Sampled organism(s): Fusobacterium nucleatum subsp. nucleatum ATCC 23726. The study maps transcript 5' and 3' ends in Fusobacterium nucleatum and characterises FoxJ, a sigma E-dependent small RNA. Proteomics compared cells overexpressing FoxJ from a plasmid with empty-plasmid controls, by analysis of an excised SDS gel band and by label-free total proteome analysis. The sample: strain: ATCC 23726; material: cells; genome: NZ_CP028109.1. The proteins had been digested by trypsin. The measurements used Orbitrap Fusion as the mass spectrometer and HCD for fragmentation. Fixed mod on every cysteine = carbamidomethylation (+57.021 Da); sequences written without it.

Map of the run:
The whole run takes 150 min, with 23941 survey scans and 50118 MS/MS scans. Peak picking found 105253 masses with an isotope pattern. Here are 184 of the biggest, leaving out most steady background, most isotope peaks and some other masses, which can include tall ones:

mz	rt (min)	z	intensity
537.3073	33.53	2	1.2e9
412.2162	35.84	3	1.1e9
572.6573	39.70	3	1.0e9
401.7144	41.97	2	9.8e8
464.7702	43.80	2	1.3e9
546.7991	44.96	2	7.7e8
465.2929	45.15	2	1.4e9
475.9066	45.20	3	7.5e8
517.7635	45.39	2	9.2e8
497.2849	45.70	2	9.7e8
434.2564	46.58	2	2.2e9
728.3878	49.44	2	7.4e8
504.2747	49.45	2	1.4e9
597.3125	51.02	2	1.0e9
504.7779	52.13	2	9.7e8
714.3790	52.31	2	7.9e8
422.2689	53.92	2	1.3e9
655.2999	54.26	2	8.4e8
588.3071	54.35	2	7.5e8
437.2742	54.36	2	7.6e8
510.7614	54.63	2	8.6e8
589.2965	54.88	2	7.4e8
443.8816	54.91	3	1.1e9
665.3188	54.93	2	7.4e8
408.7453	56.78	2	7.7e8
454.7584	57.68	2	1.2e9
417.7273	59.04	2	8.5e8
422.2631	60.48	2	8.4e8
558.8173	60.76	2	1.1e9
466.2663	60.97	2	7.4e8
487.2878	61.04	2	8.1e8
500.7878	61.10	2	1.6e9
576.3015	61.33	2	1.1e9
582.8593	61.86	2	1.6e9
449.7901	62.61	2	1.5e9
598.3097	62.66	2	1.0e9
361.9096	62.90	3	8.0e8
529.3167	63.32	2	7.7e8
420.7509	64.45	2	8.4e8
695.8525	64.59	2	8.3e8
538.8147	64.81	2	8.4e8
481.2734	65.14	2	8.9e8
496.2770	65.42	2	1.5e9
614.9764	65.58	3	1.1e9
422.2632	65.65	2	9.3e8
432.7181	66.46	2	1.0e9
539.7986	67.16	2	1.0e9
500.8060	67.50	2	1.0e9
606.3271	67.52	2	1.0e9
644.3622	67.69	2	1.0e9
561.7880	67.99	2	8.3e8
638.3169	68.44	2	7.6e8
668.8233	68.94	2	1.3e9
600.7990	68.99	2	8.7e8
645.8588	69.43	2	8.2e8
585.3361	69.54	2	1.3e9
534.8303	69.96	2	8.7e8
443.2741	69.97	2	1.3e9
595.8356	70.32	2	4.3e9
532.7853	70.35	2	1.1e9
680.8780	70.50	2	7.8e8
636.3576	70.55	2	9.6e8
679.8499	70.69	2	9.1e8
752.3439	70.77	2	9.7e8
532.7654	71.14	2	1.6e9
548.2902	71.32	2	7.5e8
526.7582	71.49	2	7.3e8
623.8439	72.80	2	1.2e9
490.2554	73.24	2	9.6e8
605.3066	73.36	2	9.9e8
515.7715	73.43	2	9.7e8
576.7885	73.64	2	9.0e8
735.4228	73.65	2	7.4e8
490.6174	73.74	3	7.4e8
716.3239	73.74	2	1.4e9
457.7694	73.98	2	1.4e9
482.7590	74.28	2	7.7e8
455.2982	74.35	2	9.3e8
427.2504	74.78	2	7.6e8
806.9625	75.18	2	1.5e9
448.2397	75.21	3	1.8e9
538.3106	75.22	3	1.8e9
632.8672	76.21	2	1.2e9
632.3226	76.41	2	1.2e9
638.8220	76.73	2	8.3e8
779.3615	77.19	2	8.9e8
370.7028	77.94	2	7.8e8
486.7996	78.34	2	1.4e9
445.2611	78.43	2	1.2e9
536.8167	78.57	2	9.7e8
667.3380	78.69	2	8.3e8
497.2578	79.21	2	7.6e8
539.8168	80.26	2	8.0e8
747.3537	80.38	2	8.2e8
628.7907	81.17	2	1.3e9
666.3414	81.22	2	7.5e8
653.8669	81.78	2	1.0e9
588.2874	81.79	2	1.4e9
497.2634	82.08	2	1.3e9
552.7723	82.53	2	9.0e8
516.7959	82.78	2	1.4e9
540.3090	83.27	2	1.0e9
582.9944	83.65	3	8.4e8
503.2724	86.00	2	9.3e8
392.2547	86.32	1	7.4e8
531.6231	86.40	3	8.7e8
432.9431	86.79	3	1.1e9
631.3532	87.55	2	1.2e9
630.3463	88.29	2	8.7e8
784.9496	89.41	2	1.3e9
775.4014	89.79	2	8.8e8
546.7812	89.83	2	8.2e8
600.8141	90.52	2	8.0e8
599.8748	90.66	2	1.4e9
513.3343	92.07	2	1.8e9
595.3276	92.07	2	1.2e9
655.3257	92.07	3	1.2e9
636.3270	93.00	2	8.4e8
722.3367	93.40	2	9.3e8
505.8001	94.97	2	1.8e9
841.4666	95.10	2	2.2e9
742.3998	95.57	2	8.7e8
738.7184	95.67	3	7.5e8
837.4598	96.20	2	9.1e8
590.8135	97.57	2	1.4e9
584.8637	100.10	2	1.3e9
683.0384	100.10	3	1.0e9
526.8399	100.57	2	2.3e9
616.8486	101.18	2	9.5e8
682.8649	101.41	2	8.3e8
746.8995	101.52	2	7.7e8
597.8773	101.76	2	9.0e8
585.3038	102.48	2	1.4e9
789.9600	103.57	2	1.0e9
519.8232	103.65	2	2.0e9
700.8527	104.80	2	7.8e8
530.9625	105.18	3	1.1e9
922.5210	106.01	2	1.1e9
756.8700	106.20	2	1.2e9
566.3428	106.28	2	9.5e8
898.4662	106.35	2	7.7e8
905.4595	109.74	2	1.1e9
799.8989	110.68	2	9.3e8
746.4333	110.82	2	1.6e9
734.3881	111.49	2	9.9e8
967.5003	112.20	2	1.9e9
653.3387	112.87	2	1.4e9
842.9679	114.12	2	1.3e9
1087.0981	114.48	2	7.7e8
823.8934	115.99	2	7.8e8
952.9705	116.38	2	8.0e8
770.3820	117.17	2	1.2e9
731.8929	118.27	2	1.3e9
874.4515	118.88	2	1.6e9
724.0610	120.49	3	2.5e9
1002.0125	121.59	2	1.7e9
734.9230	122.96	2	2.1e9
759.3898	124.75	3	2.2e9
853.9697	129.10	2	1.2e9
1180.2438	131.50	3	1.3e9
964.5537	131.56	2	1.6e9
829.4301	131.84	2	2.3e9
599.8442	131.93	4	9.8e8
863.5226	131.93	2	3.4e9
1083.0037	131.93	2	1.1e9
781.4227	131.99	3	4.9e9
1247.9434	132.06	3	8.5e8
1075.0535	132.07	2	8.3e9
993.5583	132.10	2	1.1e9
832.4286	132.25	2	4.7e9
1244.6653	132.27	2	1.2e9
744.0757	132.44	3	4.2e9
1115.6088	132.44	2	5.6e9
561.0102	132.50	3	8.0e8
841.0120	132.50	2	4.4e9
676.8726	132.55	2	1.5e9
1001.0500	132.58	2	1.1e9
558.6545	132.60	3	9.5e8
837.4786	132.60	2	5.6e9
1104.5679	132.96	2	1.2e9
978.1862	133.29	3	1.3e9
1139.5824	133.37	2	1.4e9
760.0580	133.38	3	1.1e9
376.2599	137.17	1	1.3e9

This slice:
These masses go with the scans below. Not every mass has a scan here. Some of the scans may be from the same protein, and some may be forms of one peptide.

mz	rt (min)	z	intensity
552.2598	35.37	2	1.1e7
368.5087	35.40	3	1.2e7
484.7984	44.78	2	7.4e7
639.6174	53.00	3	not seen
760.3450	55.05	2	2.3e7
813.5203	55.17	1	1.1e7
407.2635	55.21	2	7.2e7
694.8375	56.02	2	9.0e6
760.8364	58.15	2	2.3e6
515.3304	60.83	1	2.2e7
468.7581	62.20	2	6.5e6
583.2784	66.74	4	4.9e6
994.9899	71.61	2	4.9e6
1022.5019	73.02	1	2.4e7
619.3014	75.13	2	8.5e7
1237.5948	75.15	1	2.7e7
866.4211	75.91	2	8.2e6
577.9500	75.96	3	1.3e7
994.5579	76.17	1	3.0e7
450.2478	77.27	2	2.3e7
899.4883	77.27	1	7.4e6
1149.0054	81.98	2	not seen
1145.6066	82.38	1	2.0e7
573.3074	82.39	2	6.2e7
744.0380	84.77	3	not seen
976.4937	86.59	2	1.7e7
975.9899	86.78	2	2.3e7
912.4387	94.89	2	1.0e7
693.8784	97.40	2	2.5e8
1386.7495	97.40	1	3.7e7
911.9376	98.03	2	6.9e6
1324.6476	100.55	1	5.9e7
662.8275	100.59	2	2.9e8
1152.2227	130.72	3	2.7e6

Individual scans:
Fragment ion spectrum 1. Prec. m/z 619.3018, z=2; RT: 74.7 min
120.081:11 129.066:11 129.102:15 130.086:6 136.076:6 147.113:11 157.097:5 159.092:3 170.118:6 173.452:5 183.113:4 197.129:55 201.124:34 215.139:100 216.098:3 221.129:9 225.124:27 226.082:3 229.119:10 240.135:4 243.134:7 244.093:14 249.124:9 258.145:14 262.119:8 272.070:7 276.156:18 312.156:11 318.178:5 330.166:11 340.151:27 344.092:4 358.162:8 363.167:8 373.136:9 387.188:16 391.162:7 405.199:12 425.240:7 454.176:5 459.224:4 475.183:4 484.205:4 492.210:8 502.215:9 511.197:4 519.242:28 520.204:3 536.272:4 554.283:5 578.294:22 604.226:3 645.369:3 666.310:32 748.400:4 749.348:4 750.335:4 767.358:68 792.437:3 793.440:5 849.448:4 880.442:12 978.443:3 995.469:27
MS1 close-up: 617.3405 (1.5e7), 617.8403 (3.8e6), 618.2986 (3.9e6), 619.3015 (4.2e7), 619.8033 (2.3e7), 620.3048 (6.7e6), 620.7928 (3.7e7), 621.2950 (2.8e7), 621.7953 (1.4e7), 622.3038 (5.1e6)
Top hit: EIDITFNEEK
ID confidence: 99%
Identified fragments: 120.081 = immonium F, 129.102 = y1-H2O, 130.086 = y1-NH3, 147.113 = y1, 201.124 = internal ID-CO, 215.139 = a2, 216.098 = internal NE-CO, 221.129 = internal TF-CO, 225.124 = b2-H2O, 226.082 = internal NE-H2O, 229.119 = internal ID, 243.134 = b2, 244.093 = internal NE, 249.124 = internal TF, 258.145 = y2-H2O, 262.119 = internal FN, 276.156 = y2, 330.166 = a3, 340.151 = b3-H2O, 358.162 = b3, 363.167 = internal TFN, 373.136 = internal NEE, 387.188 = y3-H2O, 391.162 = internal FNE, 405.199 = y3, 492.210 = internal TFNE, 502.215 = y4-NH3, 519.242 = y4, 520.204 = internal FNEE, 554.283 = b5-H2O, 666.310 = y5, 749.348 = y6-H2O, 750.335 = y6-NH3, 767.358 = y6, 880.442 = y7, 978.443 = y8-NH3, 995.469 = y8

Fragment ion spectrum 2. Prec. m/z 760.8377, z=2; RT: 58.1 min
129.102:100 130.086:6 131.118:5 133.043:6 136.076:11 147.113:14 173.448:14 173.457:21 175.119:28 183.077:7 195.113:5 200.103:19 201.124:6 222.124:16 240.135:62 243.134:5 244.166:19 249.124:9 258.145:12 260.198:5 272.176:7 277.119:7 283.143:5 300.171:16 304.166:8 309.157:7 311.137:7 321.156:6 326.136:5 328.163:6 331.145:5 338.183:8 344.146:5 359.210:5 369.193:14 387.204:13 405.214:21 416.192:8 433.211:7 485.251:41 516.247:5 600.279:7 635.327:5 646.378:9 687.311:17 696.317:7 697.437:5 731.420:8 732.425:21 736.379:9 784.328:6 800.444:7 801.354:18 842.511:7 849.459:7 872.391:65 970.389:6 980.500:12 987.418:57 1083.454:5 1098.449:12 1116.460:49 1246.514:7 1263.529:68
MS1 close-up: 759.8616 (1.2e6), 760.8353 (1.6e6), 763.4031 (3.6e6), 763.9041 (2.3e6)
Top hit: EKFEN[+0.9840]ANSDFYR
ID confidence: 99%
Identified fragments: 136.076 = immonium Y, 175.119 = y1, 240.135 = b2-H2O, 249.124 = internal FE-CO, 258.145 = b2, 277.119 = internal FE, 283.143 = internal FY-CO, 311.137 = internal FY, 321.156 = y2-NH3, 338.183 = y2, 387.204 = b3-H2O, 405.214 = b3, 485.251 = y3, 516.247 = b4-H2O, 600.279 = y4, 687.311 = y5, 696.317 = y11(2+), 784.328 = y6-NH3, 801.354 = y6, 872.391 = y7, 970.389 = y8-NH3, 987.418 = y8, 1098.449 = y9-H2O, 1116.460 = y9, 1246.514 = y10-NH3, 1263.529 = y10

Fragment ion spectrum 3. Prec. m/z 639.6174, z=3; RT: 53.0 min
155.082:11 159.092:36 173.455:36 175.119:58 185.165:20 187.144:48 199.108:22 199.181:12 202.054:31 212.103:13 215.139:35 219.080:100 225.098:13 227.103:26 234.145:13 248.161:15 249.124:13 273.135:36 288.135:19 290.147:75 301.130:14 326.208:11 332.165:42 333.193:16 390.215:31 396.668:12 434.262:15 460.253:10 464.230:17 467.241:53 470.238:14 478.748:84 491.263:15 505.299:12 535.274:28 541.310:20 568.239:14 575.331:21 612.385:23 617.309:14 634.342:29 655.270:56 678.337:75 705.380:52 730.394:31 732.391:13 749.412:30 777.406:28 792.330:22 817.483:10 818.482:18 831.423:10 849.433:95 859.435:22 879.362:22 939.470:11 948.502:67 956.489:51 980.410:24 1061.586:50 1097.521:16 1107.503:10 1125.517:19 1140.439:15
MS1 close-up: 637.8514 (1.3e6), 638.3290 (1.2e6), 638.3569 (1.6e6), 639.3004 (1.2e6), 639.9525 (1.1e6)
Top hit: RFYPNVCTSHSYDDR
ID confidence: 99%
Identified fragments: 175.119 = y1, 290.147 = y2, 396.668 = y6(2+), 467.241 = b3, 568.239 = y4, 655.270 = y5, 678.337 = b5, 749.412 = a6, 777.406 = b6, 792.330 = y6, 879.362 = y7, 980.410 = y8, 1097.521 = a9, 1107.503 = b9-H2O, 1125.517 = b9, 1140.439 = y9
Probable co-eluting peptide: AM[+15.9949]IVGGTEASVTK (2+, m/z 640.33): 219.080 = b2, 248.161 = y2, 332.165 = b3, 434.262 = y4, 505.299 = y5, 634.342 = y6, 849.433 = y9, 948.502 = y10, 1061.586 = y11

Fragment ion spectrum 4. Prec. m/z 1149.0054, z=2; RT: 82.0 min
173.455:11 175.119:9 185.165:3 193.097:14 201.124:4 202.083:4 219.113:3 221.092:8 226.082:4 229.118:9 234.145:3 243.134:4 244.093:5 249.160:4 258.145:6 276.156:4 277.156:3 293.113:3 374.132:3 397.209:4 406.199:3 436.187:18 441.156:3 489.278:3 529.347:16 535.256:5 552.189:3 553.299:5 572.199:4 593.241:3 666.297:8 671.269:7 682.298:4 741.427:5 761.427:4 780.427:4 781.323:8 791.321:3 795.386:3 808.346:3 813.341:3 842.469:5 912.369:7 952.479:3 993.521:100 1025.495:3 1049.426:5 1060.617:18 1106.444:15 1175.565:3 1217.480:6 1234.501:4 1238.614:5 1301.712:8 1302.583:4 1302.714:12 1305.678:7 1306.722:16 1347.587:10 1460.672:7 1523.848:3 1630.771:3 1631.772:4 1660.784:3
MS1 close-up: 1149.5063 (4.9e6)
Top hit: GYEDSDGIILQGHMDMVCEK
ID confidence: 85%
Alternative assignments: GYENSDGIILQGHMDMVCEK as its M+1 isotope (prob. 5%)
Identified fragments (top candidate): 193.097 = a2, 221.092 = b2, 258.145 = y2-H2O, 276.156 = y2, 436.187 = y3, 441.156 = internal GHMD, 535.256 = y4, 552.189 = b5, 666.297 = y5, 781.323 = y6, 912.369 = y7, 1049.426 = y8, 1106.444 = y9, 1217.480 = y10-NH3, 1234.501 = y10, 1347.587 = y11, 1460.672 = y12, 1630.771 = y14, 1631.772 = y14 13C

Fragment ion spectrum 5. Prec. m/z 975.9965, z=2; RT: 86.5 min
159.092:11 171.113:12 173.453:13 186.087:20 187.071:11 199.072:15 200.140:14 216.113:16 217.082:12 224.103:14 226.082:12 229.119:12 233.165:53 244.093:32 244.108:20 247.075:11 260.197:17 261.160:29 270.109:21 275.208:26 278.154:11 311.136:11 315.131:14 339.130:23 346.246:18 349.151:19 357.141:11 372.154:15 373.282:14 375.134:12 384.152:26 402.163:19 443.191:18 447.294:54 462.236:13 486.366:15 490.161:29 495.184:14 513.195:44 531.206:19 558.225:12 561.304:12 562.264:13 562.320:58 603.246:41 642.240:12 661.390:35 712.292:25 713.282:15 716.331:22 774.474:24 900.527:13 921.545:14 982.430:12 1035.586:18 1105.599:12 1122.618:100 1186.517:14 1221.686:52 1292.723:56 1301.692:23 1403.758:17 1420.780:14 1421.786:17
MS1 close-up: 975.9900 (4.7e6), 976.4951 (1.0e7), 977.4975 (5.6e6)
Top hit: ESANEQAVSNFLVDTAKK
ID confidence: 99%
Identified fragments: 171.113 = internal AV, 186.087 = internal AN, 199.072 = b2-H2O, 200.140 = internal AK, 217.082 = b2, 226.082 = internal NE-H2O, 233.165 = internal FL-CO, 244.093 = internal NE, 261.160 = internal FL, 270.109 = b3-H2O, 275.208 = y2, 315.131 = internal ANE, 346.246 = y3, 349.151 = internal SNF, 372.154 = internal NEQ, 384.152 = b4-H2O, 402.163 = b4, 443.191 = internal ANEQ, 447.294 = y4, 462.236 = internal SNFL, 513.195 = b5-H2O, 531.206 = b5, 562.320 = y5, 642.240 = b6-NH3, 661.390 = y6, 712.292 = b7-H2O, 713.282 = b7-NH3, 774.474 = y7, 921.545 = y8, 1035.586 = y9, 1105.599 = y10-NH3, 1122.618 = y10, 1221.686 = y11, 1292.723 = y12, 1403.758 = y13-NH3, 1420.780 = y13, 1421.786 = y13 13C

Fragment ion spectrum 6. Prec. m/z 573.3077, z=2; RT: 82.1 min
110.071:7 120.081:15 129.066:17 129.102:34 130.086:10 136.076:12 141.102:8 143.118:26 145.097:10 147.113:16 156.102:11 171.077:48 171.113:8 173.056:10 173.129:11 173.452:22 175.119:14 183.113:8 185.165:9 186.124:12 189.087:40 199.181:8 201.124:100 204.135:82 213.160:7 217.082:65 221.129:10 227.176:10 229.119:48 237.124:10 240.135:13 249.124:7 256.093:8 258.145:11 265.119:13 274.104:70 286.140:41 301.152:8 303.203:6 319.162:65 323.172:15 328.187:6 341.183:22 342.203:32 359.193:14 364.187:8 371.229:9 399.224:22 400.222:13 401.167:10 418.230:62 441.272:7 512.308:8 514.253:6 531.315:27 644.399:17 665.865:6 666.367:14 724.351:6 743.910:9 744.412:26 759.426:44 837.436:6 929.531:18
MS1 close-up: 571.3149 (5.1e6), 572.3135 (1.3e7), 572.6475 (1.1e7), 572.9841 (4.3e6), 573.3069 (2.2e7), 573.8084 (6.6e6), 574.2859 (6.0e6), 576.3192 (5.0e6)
Top hit: TDGIDLIVDGK
ID confidence: 99%
Identified fragments: 129.102 = y1-H2O, 130.086 = y1-NH3, 143.118 = internal GI-CO, 147.113 = y1, 171.113 = internal GI, 173.056 = internal DG, 185.165 = internal IV-CO, 186.124 = y2-H2O, 189.087 = a2, 199.181 = internal LI-CO, 201.124 = internal ID-CO, 204.135 = y2, 213.160 = internal IV, 217.082 = b2, 227.176 = internal LI, 229.119 = internal ID, 256.093 = b3-H2O, 274.104 = b3, 286.140 = internal DGI, 301.152 = y3-H2O, 319.162 = y3, 328.187 = internal IVD, 342.203 = internal IDL, 399.224 = internal GIDL, 400.222 = y4-H2O, 401.167 = internal DGID, 418.230 = y4, 441.272 = internal DLIV, 531.315 = y5, 644.399 = y6, 759.426 = y7, 929.531 = y9

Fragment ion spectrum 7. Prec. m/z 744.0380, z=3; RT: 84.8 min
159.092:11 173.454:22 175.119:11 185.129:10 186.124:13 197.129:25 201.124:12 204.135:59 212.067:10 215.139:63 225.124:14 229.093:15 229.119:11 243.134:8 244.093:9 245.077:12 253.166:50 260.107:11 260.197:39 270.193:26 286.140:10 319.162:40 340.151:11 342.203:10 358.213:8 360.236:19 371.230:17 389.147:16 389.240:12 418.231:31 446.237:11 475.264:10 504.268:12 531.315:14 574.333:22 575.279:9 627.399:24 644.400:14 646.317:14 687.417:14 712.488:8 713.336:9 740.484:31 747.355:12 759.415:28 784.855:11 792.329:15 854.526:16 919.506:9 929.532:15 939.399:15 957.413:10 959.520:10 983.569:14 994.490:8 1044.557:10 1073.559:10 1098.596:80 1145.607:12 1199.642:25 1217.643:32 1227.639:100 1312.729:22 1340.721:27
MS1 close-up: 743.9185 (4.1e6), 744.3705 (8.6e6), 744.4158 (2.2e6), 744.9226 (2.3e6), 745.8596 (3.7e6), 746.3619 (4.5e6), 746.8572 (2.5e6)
Compared with scan 6, this peptide measures about 1084.49 Da heavier. Recurring here: that scan's y2, y3, y4, y5, y6 and y9.
Top hit: ELDSNHNFKTDGIDLIVDGK
ID confidence: 99%
Identified fragments: 186.124 = y2-H2O, 204.135 = y2, 215.139 = a2, 225.124 = b2-H2O, 243.134 = b2, 286.140 = internal DGI, 319.162 = y3, 340.151 = b3-H2O, 342.203 = internal IDL, 418.231 = y4, 531.315 = y5, 644.400 = y6, 784.855 = b14-H2O(2+), 792.329 = b7-H2O, 929.532 = y9, 939.399 = b8-H2O, 957.413 = b8, 994.490 = y18(2+), 1044.557 = y10, 1145.607 = y11
Probable co-eluting peptide: NNWNSILAEANNK (2+, m/z 744.37): 229.093 = b2, 446.237 = y4, 575.279 = y5, 646.317 = y6, 959.520 = y9, 1073.559 = y10

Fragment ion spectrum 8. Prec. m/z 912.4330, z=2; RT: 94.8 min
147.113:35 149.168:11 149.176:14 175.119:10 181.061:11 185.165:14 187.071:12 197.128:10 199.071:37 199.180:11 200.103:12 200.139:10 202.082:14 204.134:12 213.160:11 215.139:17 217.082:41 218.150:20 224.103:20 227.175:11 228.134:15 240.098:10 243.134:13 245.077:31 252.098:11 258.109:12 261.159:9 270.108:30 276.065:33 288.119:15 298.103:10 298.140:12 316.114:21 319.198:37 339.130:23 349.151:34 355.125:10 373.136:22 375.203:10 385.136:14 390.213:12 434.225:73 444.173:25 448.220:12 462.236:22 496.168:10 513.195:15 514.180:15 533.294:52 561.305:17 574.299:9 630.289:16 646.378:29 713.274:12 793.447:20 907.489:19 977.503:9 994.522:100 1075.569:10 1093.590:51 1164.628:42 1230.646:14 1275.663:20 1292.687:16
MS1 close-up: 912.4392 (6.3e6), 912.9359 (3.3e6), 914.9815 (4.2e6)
Top hit: ESANEQAVSDFLVDTAK
ID confidence: 99%
Identified fragments: 147.113 = y1, 199.071 = b2-H2O, 200.139 = y2-H2O, 217.082 = b2, 218.150 = y2, 270.108 = b3-H2O, 288.119 = b3, 319.198 = y3, 385.136 = b4-NH3, 434.225 = y4, 513.195 = b5-H2O, 514.180 = b5-NH3, 533.294 = y5, 574.299 = y11-H2O(2+), 646.378 = y6, 713.274 = b7-NH3, 793.447 = y7, 977.503 = y9-H2O, 1275.663 = y12-H2O

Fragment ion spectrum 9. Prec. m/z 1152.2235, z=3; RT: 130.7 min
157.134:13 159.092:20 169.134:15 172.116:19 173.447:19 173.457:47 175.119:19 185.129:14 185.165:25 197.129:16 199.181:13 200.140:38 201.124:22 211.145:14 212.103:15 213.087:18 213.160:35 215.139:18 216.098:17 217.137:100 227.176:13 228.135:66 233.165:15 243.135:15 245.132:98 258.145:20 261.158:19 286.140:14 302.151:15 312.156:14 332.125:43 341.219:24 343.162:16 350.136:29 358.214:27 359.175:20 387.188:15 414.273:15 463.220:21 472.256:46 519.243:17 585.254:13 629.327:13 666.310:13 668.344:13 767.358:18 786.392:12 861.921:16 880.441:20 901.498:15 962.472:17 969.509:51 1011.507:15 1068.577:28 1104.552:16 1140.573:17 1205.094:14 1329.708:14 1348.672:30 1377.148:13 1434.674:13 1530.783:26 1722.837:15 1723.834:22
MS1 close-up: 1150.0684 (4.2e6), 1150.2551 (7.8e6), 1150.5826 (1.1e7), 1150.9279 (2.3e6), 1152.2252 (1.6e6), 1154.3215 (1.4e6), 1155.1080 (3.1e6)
Top hit: MLINIDSEEEAWVTVGSAGGREIDITFNEEK as its M+2 isotope
ID confidence: 90%
Identified fragments: 159.092 = immonium W, 216.098 = internal GSA, 217.137 = a2, 245.132 = b2, 258.145 = y2-H2O, 341.219 = internal LIN, 343.162 = internal NID, 358.214 = b3, 387.188 = y3-H2O, 472.256 = b4, 519.243 = y4, 666.310 = y5, 767.358 = y6, 861.921 = y16(2+), 880.441 = y7, 1011.507 = y19(2+), 1104.552 = y20(2+), 1377.148 = y25(2+), 1434.674 = y26(2+), 1722.837 = y16, 1723.834 = y16 13C

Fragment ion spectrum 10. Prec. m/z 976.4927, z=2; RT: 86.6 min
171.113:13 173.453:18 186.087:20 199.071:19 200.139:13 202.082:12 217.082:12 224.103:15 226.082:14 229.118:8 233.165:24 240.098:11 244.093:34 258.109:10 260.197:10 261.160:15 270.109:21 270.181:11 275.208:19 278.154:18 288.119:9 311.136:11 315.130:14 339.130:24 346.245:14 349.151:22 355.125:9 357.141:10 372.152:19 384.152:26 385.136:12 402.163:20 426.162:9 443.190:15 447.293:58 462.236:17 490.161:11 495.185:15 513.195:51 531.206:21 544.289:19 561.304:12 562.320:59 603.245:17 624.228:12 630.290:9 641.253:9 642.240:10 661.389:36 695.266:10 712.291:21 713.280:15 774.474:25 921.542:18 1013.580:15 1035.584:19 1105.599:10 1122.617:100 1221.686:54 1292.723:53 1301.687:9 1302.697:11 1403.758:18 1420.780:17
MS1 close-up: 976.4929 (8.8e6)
Top hit: ESANEQAVSNFLVDTAKK as its M+1 isotope
ID confidence: 90%
Identified fragments: 171.113 = internal AV, 186.087 = internal AN, 199.071 = b2-H2O, 200.139 = internal AK, 202.082 = internal SN, 217.082 = b2, 226.082 = internal NE-H2O, 233.165 = internal FL-CO, 240.098 = internal EQ-H2O, 244.093 = internal NE, 258.109 = internal EQ, 261.160 = internal FL, 270.109 = b3-H2O, 275.208 = y2, 288.119 = b3, 315.130 = internal ANE, 346.245 = y3, 349.151 = internal SNF, 372.152 = internal NEQ, 384.152 = b4-H2O, 385.136 = b4-NH3, 402.163 = b4, 443.190 = internal ANEQ, 447.293 = y4, 462.236 = internal SNFL, 513.195 = b5-H2O, 531.206 = b5, 562.320 = y5, 641.253 = b6-H2O, 642.240 = b6-NH3, 661.389 = y6, 712.291 = b7-H2O, 713.280 = b7-NH3, 774.474 = y7, 921.542 = y8, 1035.584 = y9, 1105.599 = y10-NH3, 1122.617 = y10, 1221.686 = y11, 1292.723 = y12, 1403.758 = y13-NH3, 1420.780 = y13

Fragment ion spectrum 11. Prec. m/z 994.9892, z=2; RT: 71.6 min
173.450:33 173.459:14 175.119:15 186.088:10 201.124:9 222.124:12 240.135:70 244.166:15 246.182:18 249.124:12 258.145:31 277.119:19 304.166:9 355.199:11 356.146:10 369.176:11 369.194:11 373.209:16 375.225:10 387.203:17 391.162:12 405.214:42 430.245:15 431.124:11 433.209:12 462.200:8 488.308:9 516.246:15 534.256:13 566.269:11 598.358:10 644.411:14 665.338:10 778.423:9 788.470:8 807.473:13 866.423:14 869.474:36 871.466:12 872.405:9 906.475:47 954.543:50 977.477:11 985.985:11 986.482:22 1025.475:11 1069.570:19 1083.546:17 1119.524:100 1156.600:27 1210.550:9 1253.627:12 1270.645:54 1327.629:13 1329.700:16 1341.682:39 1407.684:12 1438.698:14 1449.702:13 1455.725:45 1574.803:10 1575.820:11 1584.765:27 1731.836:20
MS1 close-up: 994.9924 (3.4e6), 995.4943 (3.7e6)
Compared with scan 2, this peptide measures about 468.30 Da heavier. Recurring here: scan 2's b2 and b3. Shifted by that mass: that scan's y8 to 1455.725 (y12 here), y9 to 1584.765 (y13 here), y10 to 1731.836 (y14 here).
Top hit: EKFENANSDFYRLEVK
ID confidence: 99%
Identified fragments: 186.088 = internal NA, 240.135 = b2-H2O, 246.182 = y2, 249.124 = internal FE-CO, 258.145 = b2, 277.119 = internal FE, 375.225 = y3, 387.203 = b3-H2O, 391.162 = internal FEN, 405.214 = b3, 462.200 = internal FENA, 488.308 = y4, 516.246 = b4-H2O, 534.256 = b4, 644.411 = y5, 807.473 = y6, 866.423 = y14(2+), 872.405 = b14(2+), 954.543 = y7, 985.985 = precursor-H2O(2+), 986.482 = precursor-NH3(2+), 1069.570 = y8, 1156.600 = y9, 1253.627 = y10-NH3, 1270.645 = y10, 1341.682 = y11, 1438.698 = y12-NH3, 1455.725 = y12, 1584.765 = y13, 1731.836 = y14

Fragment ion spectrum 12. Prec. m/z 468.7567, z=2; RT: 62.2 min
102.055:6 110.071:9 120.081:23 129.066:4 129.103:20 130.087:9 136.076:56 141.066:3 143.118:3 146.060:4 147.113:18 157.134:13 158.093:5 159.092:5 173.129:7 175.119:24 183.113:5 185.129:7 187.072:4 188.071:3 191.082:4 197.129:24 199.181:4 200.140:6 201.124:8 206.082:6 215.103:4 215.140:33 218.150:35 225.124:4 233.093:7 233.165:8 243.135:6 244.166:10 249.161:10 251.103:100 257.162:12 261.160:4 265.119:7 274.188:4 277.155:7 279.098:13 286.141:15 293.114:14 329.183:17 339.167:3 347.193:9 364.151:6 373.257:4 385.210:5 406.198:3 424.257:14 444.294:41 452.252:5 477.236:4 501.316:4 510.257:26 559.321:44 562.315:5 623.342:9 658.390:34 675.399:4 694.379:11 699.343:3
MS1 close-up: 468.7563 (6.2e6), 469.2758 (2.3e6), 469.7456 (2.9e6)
Top hit: ELALYEAK
ID confidence: 99%
Identified fragments: 102.055 = a1, 129.103 = y1-H2O, 130.087 = y1-NH3, 136.076 = immonium Y, 147.113 = y1, 200.140 = y2-H2O, 201.124 = y2-NH3, 215.140 = a2, 218.150 = y2, 225.124 = b2-H2O, 243.135 = b2, 329.183 = y3-H2O, 347.193 = y3, 364.151 = internal YEA, 406.198 = internal LYE, 477.236 = internal ALYE, 510.257 = y4, 623.342 = y5, 694.379 = y6
Probable co-eluting peptide: DYVDAVVR (2+, m/z 468.74): 175.119 = y1, 274.188 = y2, 279.098 = b2, 373.257 = y3, 444.294 = y4, 559.321 = y5, 658.390 = y6

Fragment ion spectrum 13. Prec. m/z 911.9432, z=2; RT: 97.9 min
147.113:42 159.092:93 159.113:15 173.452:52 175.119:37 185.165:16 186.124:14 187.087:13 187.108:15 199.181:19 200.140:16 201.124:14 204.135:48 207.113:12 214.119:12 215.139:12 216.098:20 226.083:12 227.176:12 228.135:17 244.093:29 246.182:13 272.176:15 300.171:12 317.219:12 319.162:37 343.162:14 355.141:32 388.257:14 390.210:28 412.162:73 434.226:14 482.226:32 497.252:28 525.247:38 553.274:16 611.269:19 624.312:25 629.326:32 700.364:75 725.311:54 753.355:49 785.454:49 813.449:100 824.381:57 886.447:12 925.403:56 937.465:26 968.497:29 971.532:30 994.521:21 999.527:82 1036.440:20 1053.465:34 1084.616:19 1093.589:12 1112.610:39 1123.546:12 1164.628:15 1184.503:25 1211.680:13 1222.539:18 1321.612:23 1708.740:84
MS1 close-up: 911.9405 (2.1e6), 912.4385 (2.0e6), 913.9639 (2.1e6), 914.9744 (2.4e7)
Relative to scan 5, this peptide measures about 128.11 Da lighter. Shifted by that mass: that scan's y10 to 994.521 (y9 here), y11 to 1093.589 (y10 here), y12 to 1164.628 (y11 here).
Top hit: ESANEQAVSNFLVDTAK
ID confidence: 90%
Identified fragments: 147.113 = y1, 200.140 = y2-H2O, 201.124 = y2-NH3, 434.226 = y4, 994.521 = y9, 1093.589 = y10, 1164.628 = y11

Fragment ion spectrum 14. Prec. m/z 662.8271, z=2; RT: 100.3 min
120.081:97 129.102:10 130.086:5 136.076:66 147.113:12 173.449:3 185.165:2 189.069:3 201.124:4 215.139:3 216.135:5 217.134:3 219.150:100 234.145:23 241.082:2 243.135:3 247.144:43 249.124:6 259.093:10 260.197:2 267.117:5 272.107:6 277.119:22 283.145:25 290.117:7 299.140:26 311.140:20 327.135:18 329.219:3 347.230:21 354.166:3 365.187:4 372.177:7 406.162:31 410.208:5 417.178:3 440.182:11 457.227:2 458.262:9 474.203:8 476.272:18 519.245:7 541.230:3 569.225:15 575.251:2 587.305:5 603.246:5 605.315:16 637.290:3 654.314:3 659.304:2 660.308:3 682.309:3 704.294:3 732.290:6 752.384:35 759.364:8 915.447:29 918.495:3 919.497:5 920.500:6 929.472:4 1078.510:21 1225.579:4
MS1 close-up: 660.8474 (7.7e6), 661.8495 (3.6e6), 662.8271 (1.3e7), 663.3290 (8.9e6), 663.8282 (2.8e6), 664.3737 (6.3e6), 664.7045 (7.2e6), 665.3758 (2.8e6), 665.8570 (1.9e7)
Top hit: VFYYFEELSK
ID confidence: 99%
Identified fragments: 120.081 = immonium F, 129.102 = y1-H2O, 130.086 = y1-NH3, 136.076 = immonium Y, 147.113 = y1, 201.124 = internal LS, 215.139 = internal EL-CO, 216.135 = y2-H2O, 219.150 = a2, 234.145 = y2, 241.082 = internal EE-H2O, 243.135 = internal EL, 247.144 = b2, 249.124 = internal FE-CO, 259.093 = internal EE, 277.119 = internal FE, 283.145 = internal FY-CO, 299.140 = internal YY-CO, 311.140 = internal FY, 327.135 = internal YY, 329.219 = y3-H2O, 347.230 = y3, 354.166 = internal EEL-H2O, 372.177 = internal EEL, 406.162 = internal FEE, 410.208 = b3, 440.182 = internal YFE, 458.262 = y4-H2O, 474.203 = internal FYY, 476.272 = y4, 519.245 = internal FEEL, 569.225 = internal YFEE, 587.305 = y5-H2O, 603.246 = internal YYFE, 605.315 = y5, 654.314 = precursor-NH3(2+), 752.384 = y6, 915.447 = y7, 1078.510 = y8, 1225.579 = y9

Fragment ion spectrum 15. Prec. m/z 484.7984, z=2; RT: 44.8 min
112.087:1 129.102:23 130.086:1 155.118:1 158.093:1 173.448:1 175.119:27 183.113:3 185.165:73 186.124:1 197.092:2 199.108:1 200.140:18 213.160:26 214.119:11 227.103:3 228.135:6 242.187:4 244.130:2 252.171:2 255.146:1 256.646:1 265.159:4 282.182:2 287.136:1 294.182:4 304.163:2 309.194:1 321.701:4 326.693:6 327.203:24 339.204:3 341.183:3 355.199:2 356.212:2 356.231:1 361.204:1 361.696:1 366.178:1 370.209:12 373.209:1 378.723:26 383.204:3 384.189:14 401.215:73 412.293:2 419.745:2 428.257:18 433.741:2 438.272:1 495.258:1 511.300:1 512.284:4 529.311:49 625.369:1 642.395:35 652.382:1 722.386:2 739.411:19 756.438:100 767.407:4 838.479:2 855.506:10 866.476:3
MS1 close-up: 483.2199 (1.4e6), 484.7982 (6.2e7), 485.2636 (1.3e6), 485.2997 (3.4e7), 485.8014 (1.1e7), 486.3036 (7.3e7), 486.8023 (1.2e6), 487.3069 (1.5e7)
Top hit: LVNLKPER
ID confidence: 99%
Identified fragments: 112.087 = immonium R-NH3, 158.093 = y1-NH3, 175.119 = y1, 185.165 = a2, 186.124 = internal VN-CO, 199.108 = internal PE-CO, 200.140 = internal NL-CO, 213.160 = b2, 214.119 = internal VN, 227.103 = internal PE, 228.135 = internal NL, 242.187 = internal LK, 256.646 = y4-NH3(2+), 265.159 = y4(2+), 287.136 = y2-NH3, 304.163 = y2, 309.194 = b3-H2O, 321.701 = y5(2+), 327.203 = b3, 355.199 = internal KPE, 356.231 = internal NLK, 370.209 = y6-NH3(2+), 378.723 = y6(2+), 383.204 = y3-H2O, 384.189 = y3-NH3, 401.215 = y3, 419.745 = y7-NH3(2+), 428.257 = y7(2+), 511.300 = y4-H2O, 512.284 = y4-NH3, 529.311 = y4, 625.369 = y5-NH3, 642.395 = y5, 739.411 = y6-NH3, 756.438 = y6, 838.479 = y7-NH3, 855.506 = y7

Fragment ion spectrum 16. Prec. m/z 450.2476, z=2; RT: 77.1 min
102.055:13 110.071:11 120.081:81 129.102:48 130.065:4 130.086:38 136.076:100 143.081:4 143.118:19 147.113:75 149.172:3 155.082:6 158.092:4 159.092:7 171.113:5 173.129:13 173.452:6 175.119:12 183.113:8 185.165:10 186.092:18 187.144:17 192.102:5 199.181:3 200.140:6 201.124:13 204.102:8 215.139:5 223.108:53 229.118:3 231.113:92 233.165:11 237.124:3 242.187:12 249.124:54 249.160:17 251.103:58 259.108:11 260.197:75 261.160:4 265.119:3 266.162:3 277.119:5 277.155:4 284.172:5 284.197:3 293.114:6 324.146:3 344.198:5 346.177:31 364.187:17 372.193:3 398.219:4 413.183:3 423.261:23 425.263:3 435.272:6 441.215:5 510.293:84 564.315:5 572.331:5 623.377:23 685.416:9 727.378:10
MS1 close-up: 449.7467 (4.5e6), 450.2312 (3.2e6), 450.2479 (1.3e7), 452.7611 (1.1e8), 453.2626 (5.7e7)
Top hit: EFISYLK
ID confidence: 99%
Identified fragments: 102.055 = a1, 120.081 = immonium F, 129.102 = y1-H2O, 130.086 = y1-NH3, 136.076 = immonium Y, 147.113 = y1, 173.129 = internal IS-CO, 183.113 = internal IS-H2O, 201.124 = internal IS, 223.108 = internal SY-CO, 233.165 = internal FI-CO, 242.187 = y2-H2O, 249.124 = a2, 249.160 = internal YL-CO, 251.103 = internal SY, 259.108 = b2-H2O, 260.197 = y2, 261.160 = internal FI, 277.119 = b2, 277.155 = internal YL, 346.177 = internal ISY-H2O, 364.187 = internal ISY, 372.193 = b3-H2O, 423.261 = y3, 510.293 = y4, 623.377 = y5

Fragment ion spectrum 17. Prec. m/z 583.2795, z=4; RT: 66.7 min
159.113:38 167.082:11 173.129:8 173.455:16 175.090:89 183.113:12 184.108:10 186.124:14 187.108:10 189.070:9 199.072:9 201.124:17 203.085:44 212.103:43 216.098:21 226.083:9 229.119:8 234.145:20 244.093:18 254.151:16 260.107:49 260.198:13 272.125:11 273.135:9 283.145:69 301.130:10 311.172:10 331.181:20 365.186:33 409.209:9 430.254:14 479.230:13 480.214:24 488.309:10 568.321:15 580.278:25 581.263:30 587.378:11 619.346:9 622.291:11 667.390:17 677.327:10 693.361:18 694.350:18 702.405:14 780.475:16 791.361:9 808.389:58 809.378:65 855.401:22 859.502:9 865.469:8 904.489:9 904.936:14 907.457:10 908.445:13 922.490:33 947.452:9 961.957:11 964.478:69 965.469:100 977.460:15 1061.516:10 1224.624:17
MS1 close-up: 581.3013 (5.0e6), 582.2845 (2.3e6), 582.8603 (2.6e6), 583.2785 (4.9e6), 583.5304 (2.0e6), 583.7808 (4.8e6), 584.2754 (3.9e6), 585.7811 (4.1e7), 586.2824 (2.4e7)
Top hit: FYPNVCTSHSYDDRINTIK
ID confidence: 90%
Identified fragments: 260.198 = y2, 283.145 = a2, 430.254 = y7(2+), 855.401 = y14(2+), 859.502 = y7, 904.936 = y15(2+), 961.957 = y16(2+), 1224.624 = y10
Probable co-eluting peptide: AMGVDITNMSK (2+, m/z 583.78): 203.085 = b2, 234.145 = y2, 260.107 = b3, 365.186 = y3, 479.230 = y4, 580.278 = y5, 693.361 = y6, 808.389 = y7, 907.457 = y8, 964.478 = y9

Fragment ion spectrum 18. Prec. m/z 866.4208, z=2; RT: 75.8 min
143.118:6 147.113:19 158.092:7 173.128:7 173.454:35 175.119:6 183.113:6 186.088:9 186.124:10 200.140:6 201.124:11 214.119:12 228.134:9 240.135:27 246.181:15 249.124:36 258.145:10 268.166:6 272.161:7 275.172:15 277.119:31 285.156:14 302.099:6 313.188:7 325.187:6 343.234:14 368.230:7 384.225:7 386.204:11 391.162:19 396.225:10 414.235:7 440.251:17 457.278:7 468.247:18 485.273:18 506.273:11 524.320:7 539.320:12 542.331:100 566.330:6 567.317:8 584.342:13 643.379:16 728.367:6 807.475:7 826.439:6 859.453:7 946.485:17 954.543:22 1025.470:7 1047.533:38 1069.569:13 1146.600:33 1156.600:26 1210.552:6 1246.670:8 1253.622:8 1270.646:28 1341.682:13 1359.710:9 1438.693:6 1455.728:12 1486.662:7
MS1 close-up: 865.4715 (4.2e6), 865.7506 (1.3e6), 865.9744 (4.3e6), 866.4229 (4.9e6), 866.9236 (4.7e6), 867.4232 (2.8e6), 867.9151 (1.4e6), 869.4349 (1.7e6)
Against scan 11, this peptide measures about 257.14 Da lighter. Shared peaks include scan 11's y2, y6, y7, y8, y9, y10, y11 and y12. Shifted by that mass: that scan's b4 to 277.119 (b2 here).
Top hit: FENANSDFYRLEVK
ID confidence: 99%
Identified fragments: 147.113 = y1, 246.181 = y2, 249.124 = a2, 277.119 = b2, 391.162 = b3, 728.367 = y12(2+), 807.475 = y6, 954.543 = y7, 1069.569 = y8, 1156.600 = y9, 1253.622 = y10-NH3, 1270.646 = y10, 1341.682 = y11, 1438.693 = y12-NH3, 1455.728 = y12, 1486.662 = b12
Probable co-eluting peptide: VTGLNVVTSSETPGLGAK (2+, m/z 865.47): 201.124 = b2, 258.145 = b3, 275.172 = y3, 485.273 = b5, 542.331 = y6, 584.342 = b6, 643.379 = y7, 859.453 = y9, 946.485 = y10, 1047.533 = y11, 1146.600 = y12, 1359.710 = y14

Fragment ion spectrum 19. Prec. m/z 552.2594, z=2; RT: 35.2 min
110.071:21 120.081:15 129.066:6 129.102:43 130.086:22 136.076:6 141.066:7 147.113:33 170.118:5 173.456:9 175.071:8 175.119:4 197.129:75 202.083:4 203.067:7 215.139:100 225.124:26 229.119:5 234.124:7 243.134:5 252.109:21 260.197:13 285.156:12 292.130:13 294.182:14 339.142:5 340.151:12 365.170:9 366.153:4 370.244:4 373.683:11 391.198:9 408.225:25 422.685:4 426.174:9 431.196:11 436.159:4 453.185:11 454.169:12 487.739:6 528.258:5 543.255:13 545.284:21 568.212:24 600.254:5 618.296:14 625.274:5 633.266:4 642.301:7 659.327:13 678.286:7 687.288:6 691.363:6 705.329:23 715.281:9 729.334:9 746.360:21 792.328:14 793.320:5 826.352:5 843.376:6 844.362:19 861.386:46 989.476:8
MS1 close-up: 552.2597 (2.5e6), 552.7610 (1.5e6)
Top hit: ELDSNHNFK
ID confidence: 99%
Identified fragments: 110.071 = immonium H, 120.081 = immonium F, 129.102 = y1-H2O, 130.086 = y1-NH3, 147.113 = y1, 175.071 = internal DS-CO, 202.083 = internal SN, 203.067 = internal DS, 215.139 = a2, 225.124 = b2-H2O, 229.119 = internal LD, 243.134 = b2, 252.109 = internal NH, 294.182 = y2, 339.142 = internal SNH, 340.151 = b3-H2O, 365.170 = y6-NH3(2+), 366.153 = internal NHN, 373.683 = y6(2+), 391.198 = y3-NH3, 408.225 = y3, 422.685 = y7-NH3(2+), 431.196 = y7(2+), 453.185 = internal SNHN, 454.169 = internal DSNH, 487.739 = y8(2+), 528.258 = y4-NH3, 543.255 = precursor-H2O(2+), 545.284 = y4, 642.301 = y5-NH3, 659.327 = y5, 678.286 = b6-H2O, 729.334 = y6-NH3, 746.360 = y6, 792.328 = b7-H2O, 843.376 = y7-H2O, 844.362 = y7-NH3, 861.386 = y7
Probable co-eluting peptide: IGNLSGGQNSR (2+, m/z 551.78): 175.119 = y1, 285.156 = b3, 618.296 = y6, 705.329 = y7, 989.476 = y10

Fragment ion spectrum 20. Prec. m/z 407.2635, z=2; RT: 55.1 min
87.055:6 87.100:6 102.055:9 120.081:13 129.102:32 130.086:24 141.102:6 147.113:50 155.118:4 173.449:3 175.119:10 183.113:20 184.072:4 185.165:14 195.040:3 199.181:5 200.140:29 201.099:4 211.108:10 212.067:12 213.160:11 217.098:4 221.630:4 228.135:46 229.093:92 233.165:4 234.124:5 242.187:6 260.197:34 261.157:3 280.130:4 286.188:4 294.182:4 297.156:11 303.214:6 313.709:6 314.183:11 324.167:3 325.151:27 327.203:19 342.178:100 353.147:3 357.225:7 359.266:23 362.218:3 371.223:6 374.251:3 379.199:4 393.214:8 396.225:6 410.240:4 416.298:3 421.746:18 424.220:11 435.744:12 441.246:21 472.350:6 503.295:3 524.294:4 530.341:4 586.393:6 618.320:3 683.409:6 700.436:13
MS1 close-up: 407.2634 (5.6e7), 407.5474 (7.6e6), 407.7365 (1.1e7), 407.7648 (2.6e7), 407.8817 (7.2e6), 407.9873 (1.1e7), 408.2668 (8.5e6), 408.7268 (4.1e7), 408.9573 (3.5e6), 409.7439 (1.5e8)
Top hit: INNIVIK
ID confidence: 99%
Identified fragments: 87.055 = immonium N, 129.102 = y1-H2O, 130.086 = y1-NH3, 147.113 = y1, 185.165 = internal IV-CO, 200.140 = a2, 201.099 = internal NN-CO, 211.108 = b2-NH3, 213.160 = internal IV, 228.135 = b2, 229.093 = internal NN, 242.187 = y2-H2O, 260.197 = y2, 314.183 = a3, 324.167 = b3-H2O, 325.151 = b3-NH3, 327.203 = internal NIV, 342.178 = b3, 359.266 = y3, 441.246 = internal NNIV, 472.350 = y4, 586.393 = y5, 683.409 = y6-NH3, 700.436 = y6

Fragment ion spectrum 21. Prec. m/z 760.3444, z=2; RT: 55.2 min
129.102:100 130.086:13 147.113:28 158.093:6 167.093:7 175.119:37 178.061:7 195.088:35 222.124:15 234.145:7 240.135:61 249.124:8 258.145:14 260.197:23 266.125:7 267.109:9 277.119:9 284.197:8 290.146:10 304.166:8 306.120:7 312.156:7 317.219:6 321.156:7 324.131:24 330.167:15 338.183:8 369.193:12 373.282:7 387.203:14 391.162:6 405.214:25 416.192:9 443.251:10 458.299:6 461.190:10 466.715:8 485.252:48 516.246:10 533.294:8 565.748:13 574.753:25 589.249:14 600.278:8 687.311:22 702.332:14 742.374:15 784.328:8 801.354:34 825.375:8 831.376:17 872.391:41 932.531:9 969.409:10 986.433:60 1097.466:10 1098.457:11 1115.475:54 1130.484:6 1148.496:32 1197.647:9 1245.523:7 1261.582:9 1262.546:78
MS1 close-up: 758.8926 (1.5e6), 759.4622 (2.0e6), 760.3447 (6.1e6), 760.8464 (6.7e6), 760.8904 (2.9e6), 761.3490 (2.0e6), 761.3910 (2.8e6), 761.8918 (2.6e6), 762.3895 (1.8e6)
Relative to scan 2, the neutral mass is about 0.99 Da lighter. The peaks in common include scan 2's b3, y1, y2, y3, y4, y5, y6 and y7. Moved by the same mass: scan 2's y8 to 986.433, y9 to 1115.475, y10 to 1262.546.
Top hit: EKFENANSDFYR
ID confidence: 99%
Identified fragments: 158.093 = y1-NH3, 175.119 = y1, 240.135 = b2-H2O, 249.124 = internal FE-CO, 258.145 = b2, 277.119 = internal FE, 321.156 = y2-NH3, 338.183 = y2, 387.203 = b3-H2O, 391.162 = internal FEN, 405.214 = b3, 485.252 = y3, 516.246 = b4-H2O, 600.278 = y4, 687.311 = y5, 784.328 = y6-NH3, 801.354 = y6, 872.391 = y7, 969.409 = y8-NH3, 986.433 = y8, 1097.466 = y9-H2O, 1098.457 = y9-NH3, 1115.475 = y9, 1245.523 = y10-NH3, 1262.546 = y10

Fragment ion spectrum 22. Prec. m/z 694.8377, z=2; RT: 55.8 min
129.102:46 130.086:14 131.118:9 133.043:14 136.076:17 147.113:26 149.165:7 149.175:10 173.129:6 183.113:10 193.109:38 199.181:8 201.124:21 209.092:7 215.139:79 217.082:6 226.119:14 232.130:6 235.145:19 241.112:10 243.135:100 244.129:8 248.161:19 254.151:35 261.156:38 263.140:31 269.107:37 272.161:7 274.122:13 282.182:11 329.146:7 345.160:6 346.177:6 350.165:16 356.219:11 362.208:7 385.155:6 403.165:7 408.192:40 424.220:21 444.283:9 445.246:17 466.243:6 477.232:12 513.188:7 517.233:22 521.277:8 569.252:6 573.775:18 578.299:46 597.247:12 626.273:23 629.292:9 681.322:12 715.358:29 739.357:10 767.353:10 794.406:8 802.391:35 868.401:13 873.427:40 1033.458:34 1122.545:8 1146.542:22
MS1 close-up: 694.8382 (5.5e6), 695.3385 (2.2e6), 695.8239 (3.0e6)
Top hit: LELCASHGICTK
ID confidence: 99%
Identified fragments: 129.102 = y1-H2O, 130.086 = y1-NH3, 133.043 = immonium C(cam), 147.113 = y1, 215.139 = a2, 243.135 = b2, 248.161 = y2, 274.122 = internal LC, 345.160 = internal LCA, 356.219 = b3, 385.155 = internal ELC-H2O, 403.165 = internal ELC, 408.192 = y3, 517.233 = y9(2+), 521.277 = y4, 573.775 = y10(2+), 578.299 = y5, 629.292 = y11-H2O(2+), 715.358 = y6, 802.391 = y7, 868.401 = b8, 873.427 = y8, 1033.458 = y9, 1146.542 = y10
Probable co-eluting peptide: HMVNDIGFSENK (2+, m/z 695.83): 261.156 = y2, 269.107 = b2, 477.232 = y4, 597.247 = b5, 681.322 = y6, 767.353 = b7, 794.406 = y7, 1122.545 = y10

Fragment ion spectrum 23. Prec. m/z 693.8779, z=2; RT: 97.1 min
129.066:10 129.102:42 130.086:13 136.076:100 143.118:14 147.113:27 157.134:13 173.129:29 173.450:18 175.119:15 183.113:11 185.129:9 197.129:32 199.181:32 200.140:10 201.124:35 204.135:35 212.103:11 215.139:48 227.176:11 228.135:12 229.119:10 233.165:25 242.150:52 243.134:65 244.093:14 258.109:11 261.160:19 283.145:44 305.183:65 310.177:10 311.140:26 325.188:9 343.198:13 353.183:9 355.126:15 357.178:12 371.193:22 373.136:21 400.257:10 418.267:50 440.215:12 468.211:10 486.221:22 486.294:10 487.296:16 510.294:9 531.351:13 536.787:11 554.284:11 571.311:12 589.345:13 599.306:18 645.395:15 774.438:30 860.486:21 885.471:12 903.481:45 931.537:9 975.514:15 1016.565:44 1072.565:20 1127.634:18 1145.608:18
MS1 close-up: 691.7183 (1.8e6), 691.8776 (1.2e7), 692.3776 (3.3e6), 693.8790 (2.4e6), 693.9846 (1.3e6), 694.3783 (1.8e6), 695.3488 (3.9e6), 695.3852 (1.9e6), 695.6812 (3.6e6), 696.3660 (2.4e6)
Top hit: GALELEENILTGK
ID confidence: 99%
Identified fragments: 129.066 = b2, 129.102 = y1-H2O, 130.086 = y1-NH3, 147.113 = y1, 204.135 = y2, 242.150 = b3, 305.183 = y3, 343.198 = a4, 353.183 = b4-H2O, 355.126 = internal EEN-H2O, 357.178 = internal ENI, 371.193 = b4, 373.136 = internal EEN, 400.257 = y4-H2O, 418.267 = y4, 486.221 = internal LEEN, 531.351 = y5, 645.395 = y6, 774.438 = y7, 885.471 = y8-H2O, 903.481 = y8, 1016.565 = y9, 1145.608 = y10

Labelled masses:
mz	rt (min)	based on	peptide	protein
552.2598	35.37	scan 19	ELDSNHNFK	pepD
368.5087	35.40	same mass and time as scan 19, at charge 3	ELDSNHNFK	pepD
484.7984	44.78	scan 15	LVNLKPER	pepD
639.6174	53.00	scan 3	RFYPNVCTSHSYDDR	bioB
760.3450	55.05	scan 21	EKFENANSDFYR	pepD
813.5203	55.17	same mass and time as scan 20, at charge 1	INNIVIK	pepD
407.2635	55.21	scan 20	INNIVIK	pepD
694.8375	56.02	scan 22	LELCASHGICTK	bioB
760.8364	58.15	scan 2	EKFEN[+0.9840]ANSDFYR	pepD
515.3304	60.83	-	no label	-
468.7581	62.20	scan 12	ELALYEAK	bioB
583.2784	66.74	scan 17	FYPNVCTSHSYDDRINTIK	bioB
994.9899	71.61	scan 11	EKFENANSDFYRLEVK	pepD
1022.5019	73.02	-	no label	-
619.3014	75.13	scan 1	EIDITFNEEK	pepD
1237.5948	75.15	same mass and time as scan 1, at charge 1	EIDITFNEEK	pepD
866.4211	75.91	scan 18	FENANSDFYRLEVK	pepD
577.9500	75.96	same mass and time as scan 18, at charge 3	FENANSDFYRLEVK	pepD
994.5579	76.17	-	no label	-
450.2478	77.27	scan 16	EFISYLK	bioB
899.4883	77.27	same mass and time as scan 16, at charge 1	EFISYLK	bioB
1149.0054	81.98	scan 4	GYEDSDGIILQGHMDMVCEK	pepD (or a close relative)
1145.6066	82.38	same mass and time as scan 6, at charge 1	TDGIDLIVDGK	pepD
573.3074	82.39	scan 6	TDGIDLIVDGK	pepD
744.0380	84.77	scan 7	ELDSNHNFKTDGIDLIVDGK	pepD
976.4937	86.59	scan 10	ESANEQAVSNFLVDTAKK as its M+1 isotope	pepD
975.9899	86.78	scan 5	ESANEQAVSNFLVDTAKK	pepD
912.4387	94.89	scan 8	ESANEQAVSDFLVDTAK	pepD (or a close relative)
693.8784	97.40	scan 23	GALELEENILTGK	pepD
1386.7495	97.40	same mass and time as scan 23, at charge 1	GALELEENILTGK	pepD
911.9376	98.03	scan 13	ESANEQAVSNFLVDTAK	pepD
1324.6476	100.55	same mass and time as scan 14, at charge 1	VFYYFEELSK	pepD
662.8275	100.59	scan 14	VFYYFEELSK	pepD
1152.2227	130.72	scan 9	MLINIDSEEEAWVTVGSAGGREIDITFNEEK as its M+2 isotope	pepD

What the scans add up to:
- Scans 1, 2, 4, 5, 6, 7, 8, 9, 10, 11, 13, 14, 15, 18, 19, 20, 21 and 23: 16 peptides of Cytosol non-specific dipeptidase (pepD, D5REV5). These scans cover residues 5-22, 26-43, 53-59, 65-104 and 152-211 of its 486 residues. 2 of the peptides could also come from a close relative.
- Scans 3, 12, 16, 17 and 22: 5 peptides of Biotin synthase (bioB, Q8REU0). These scans cover residues 34-40, 127-134, 177-188 and 211-230 of its 360 residues.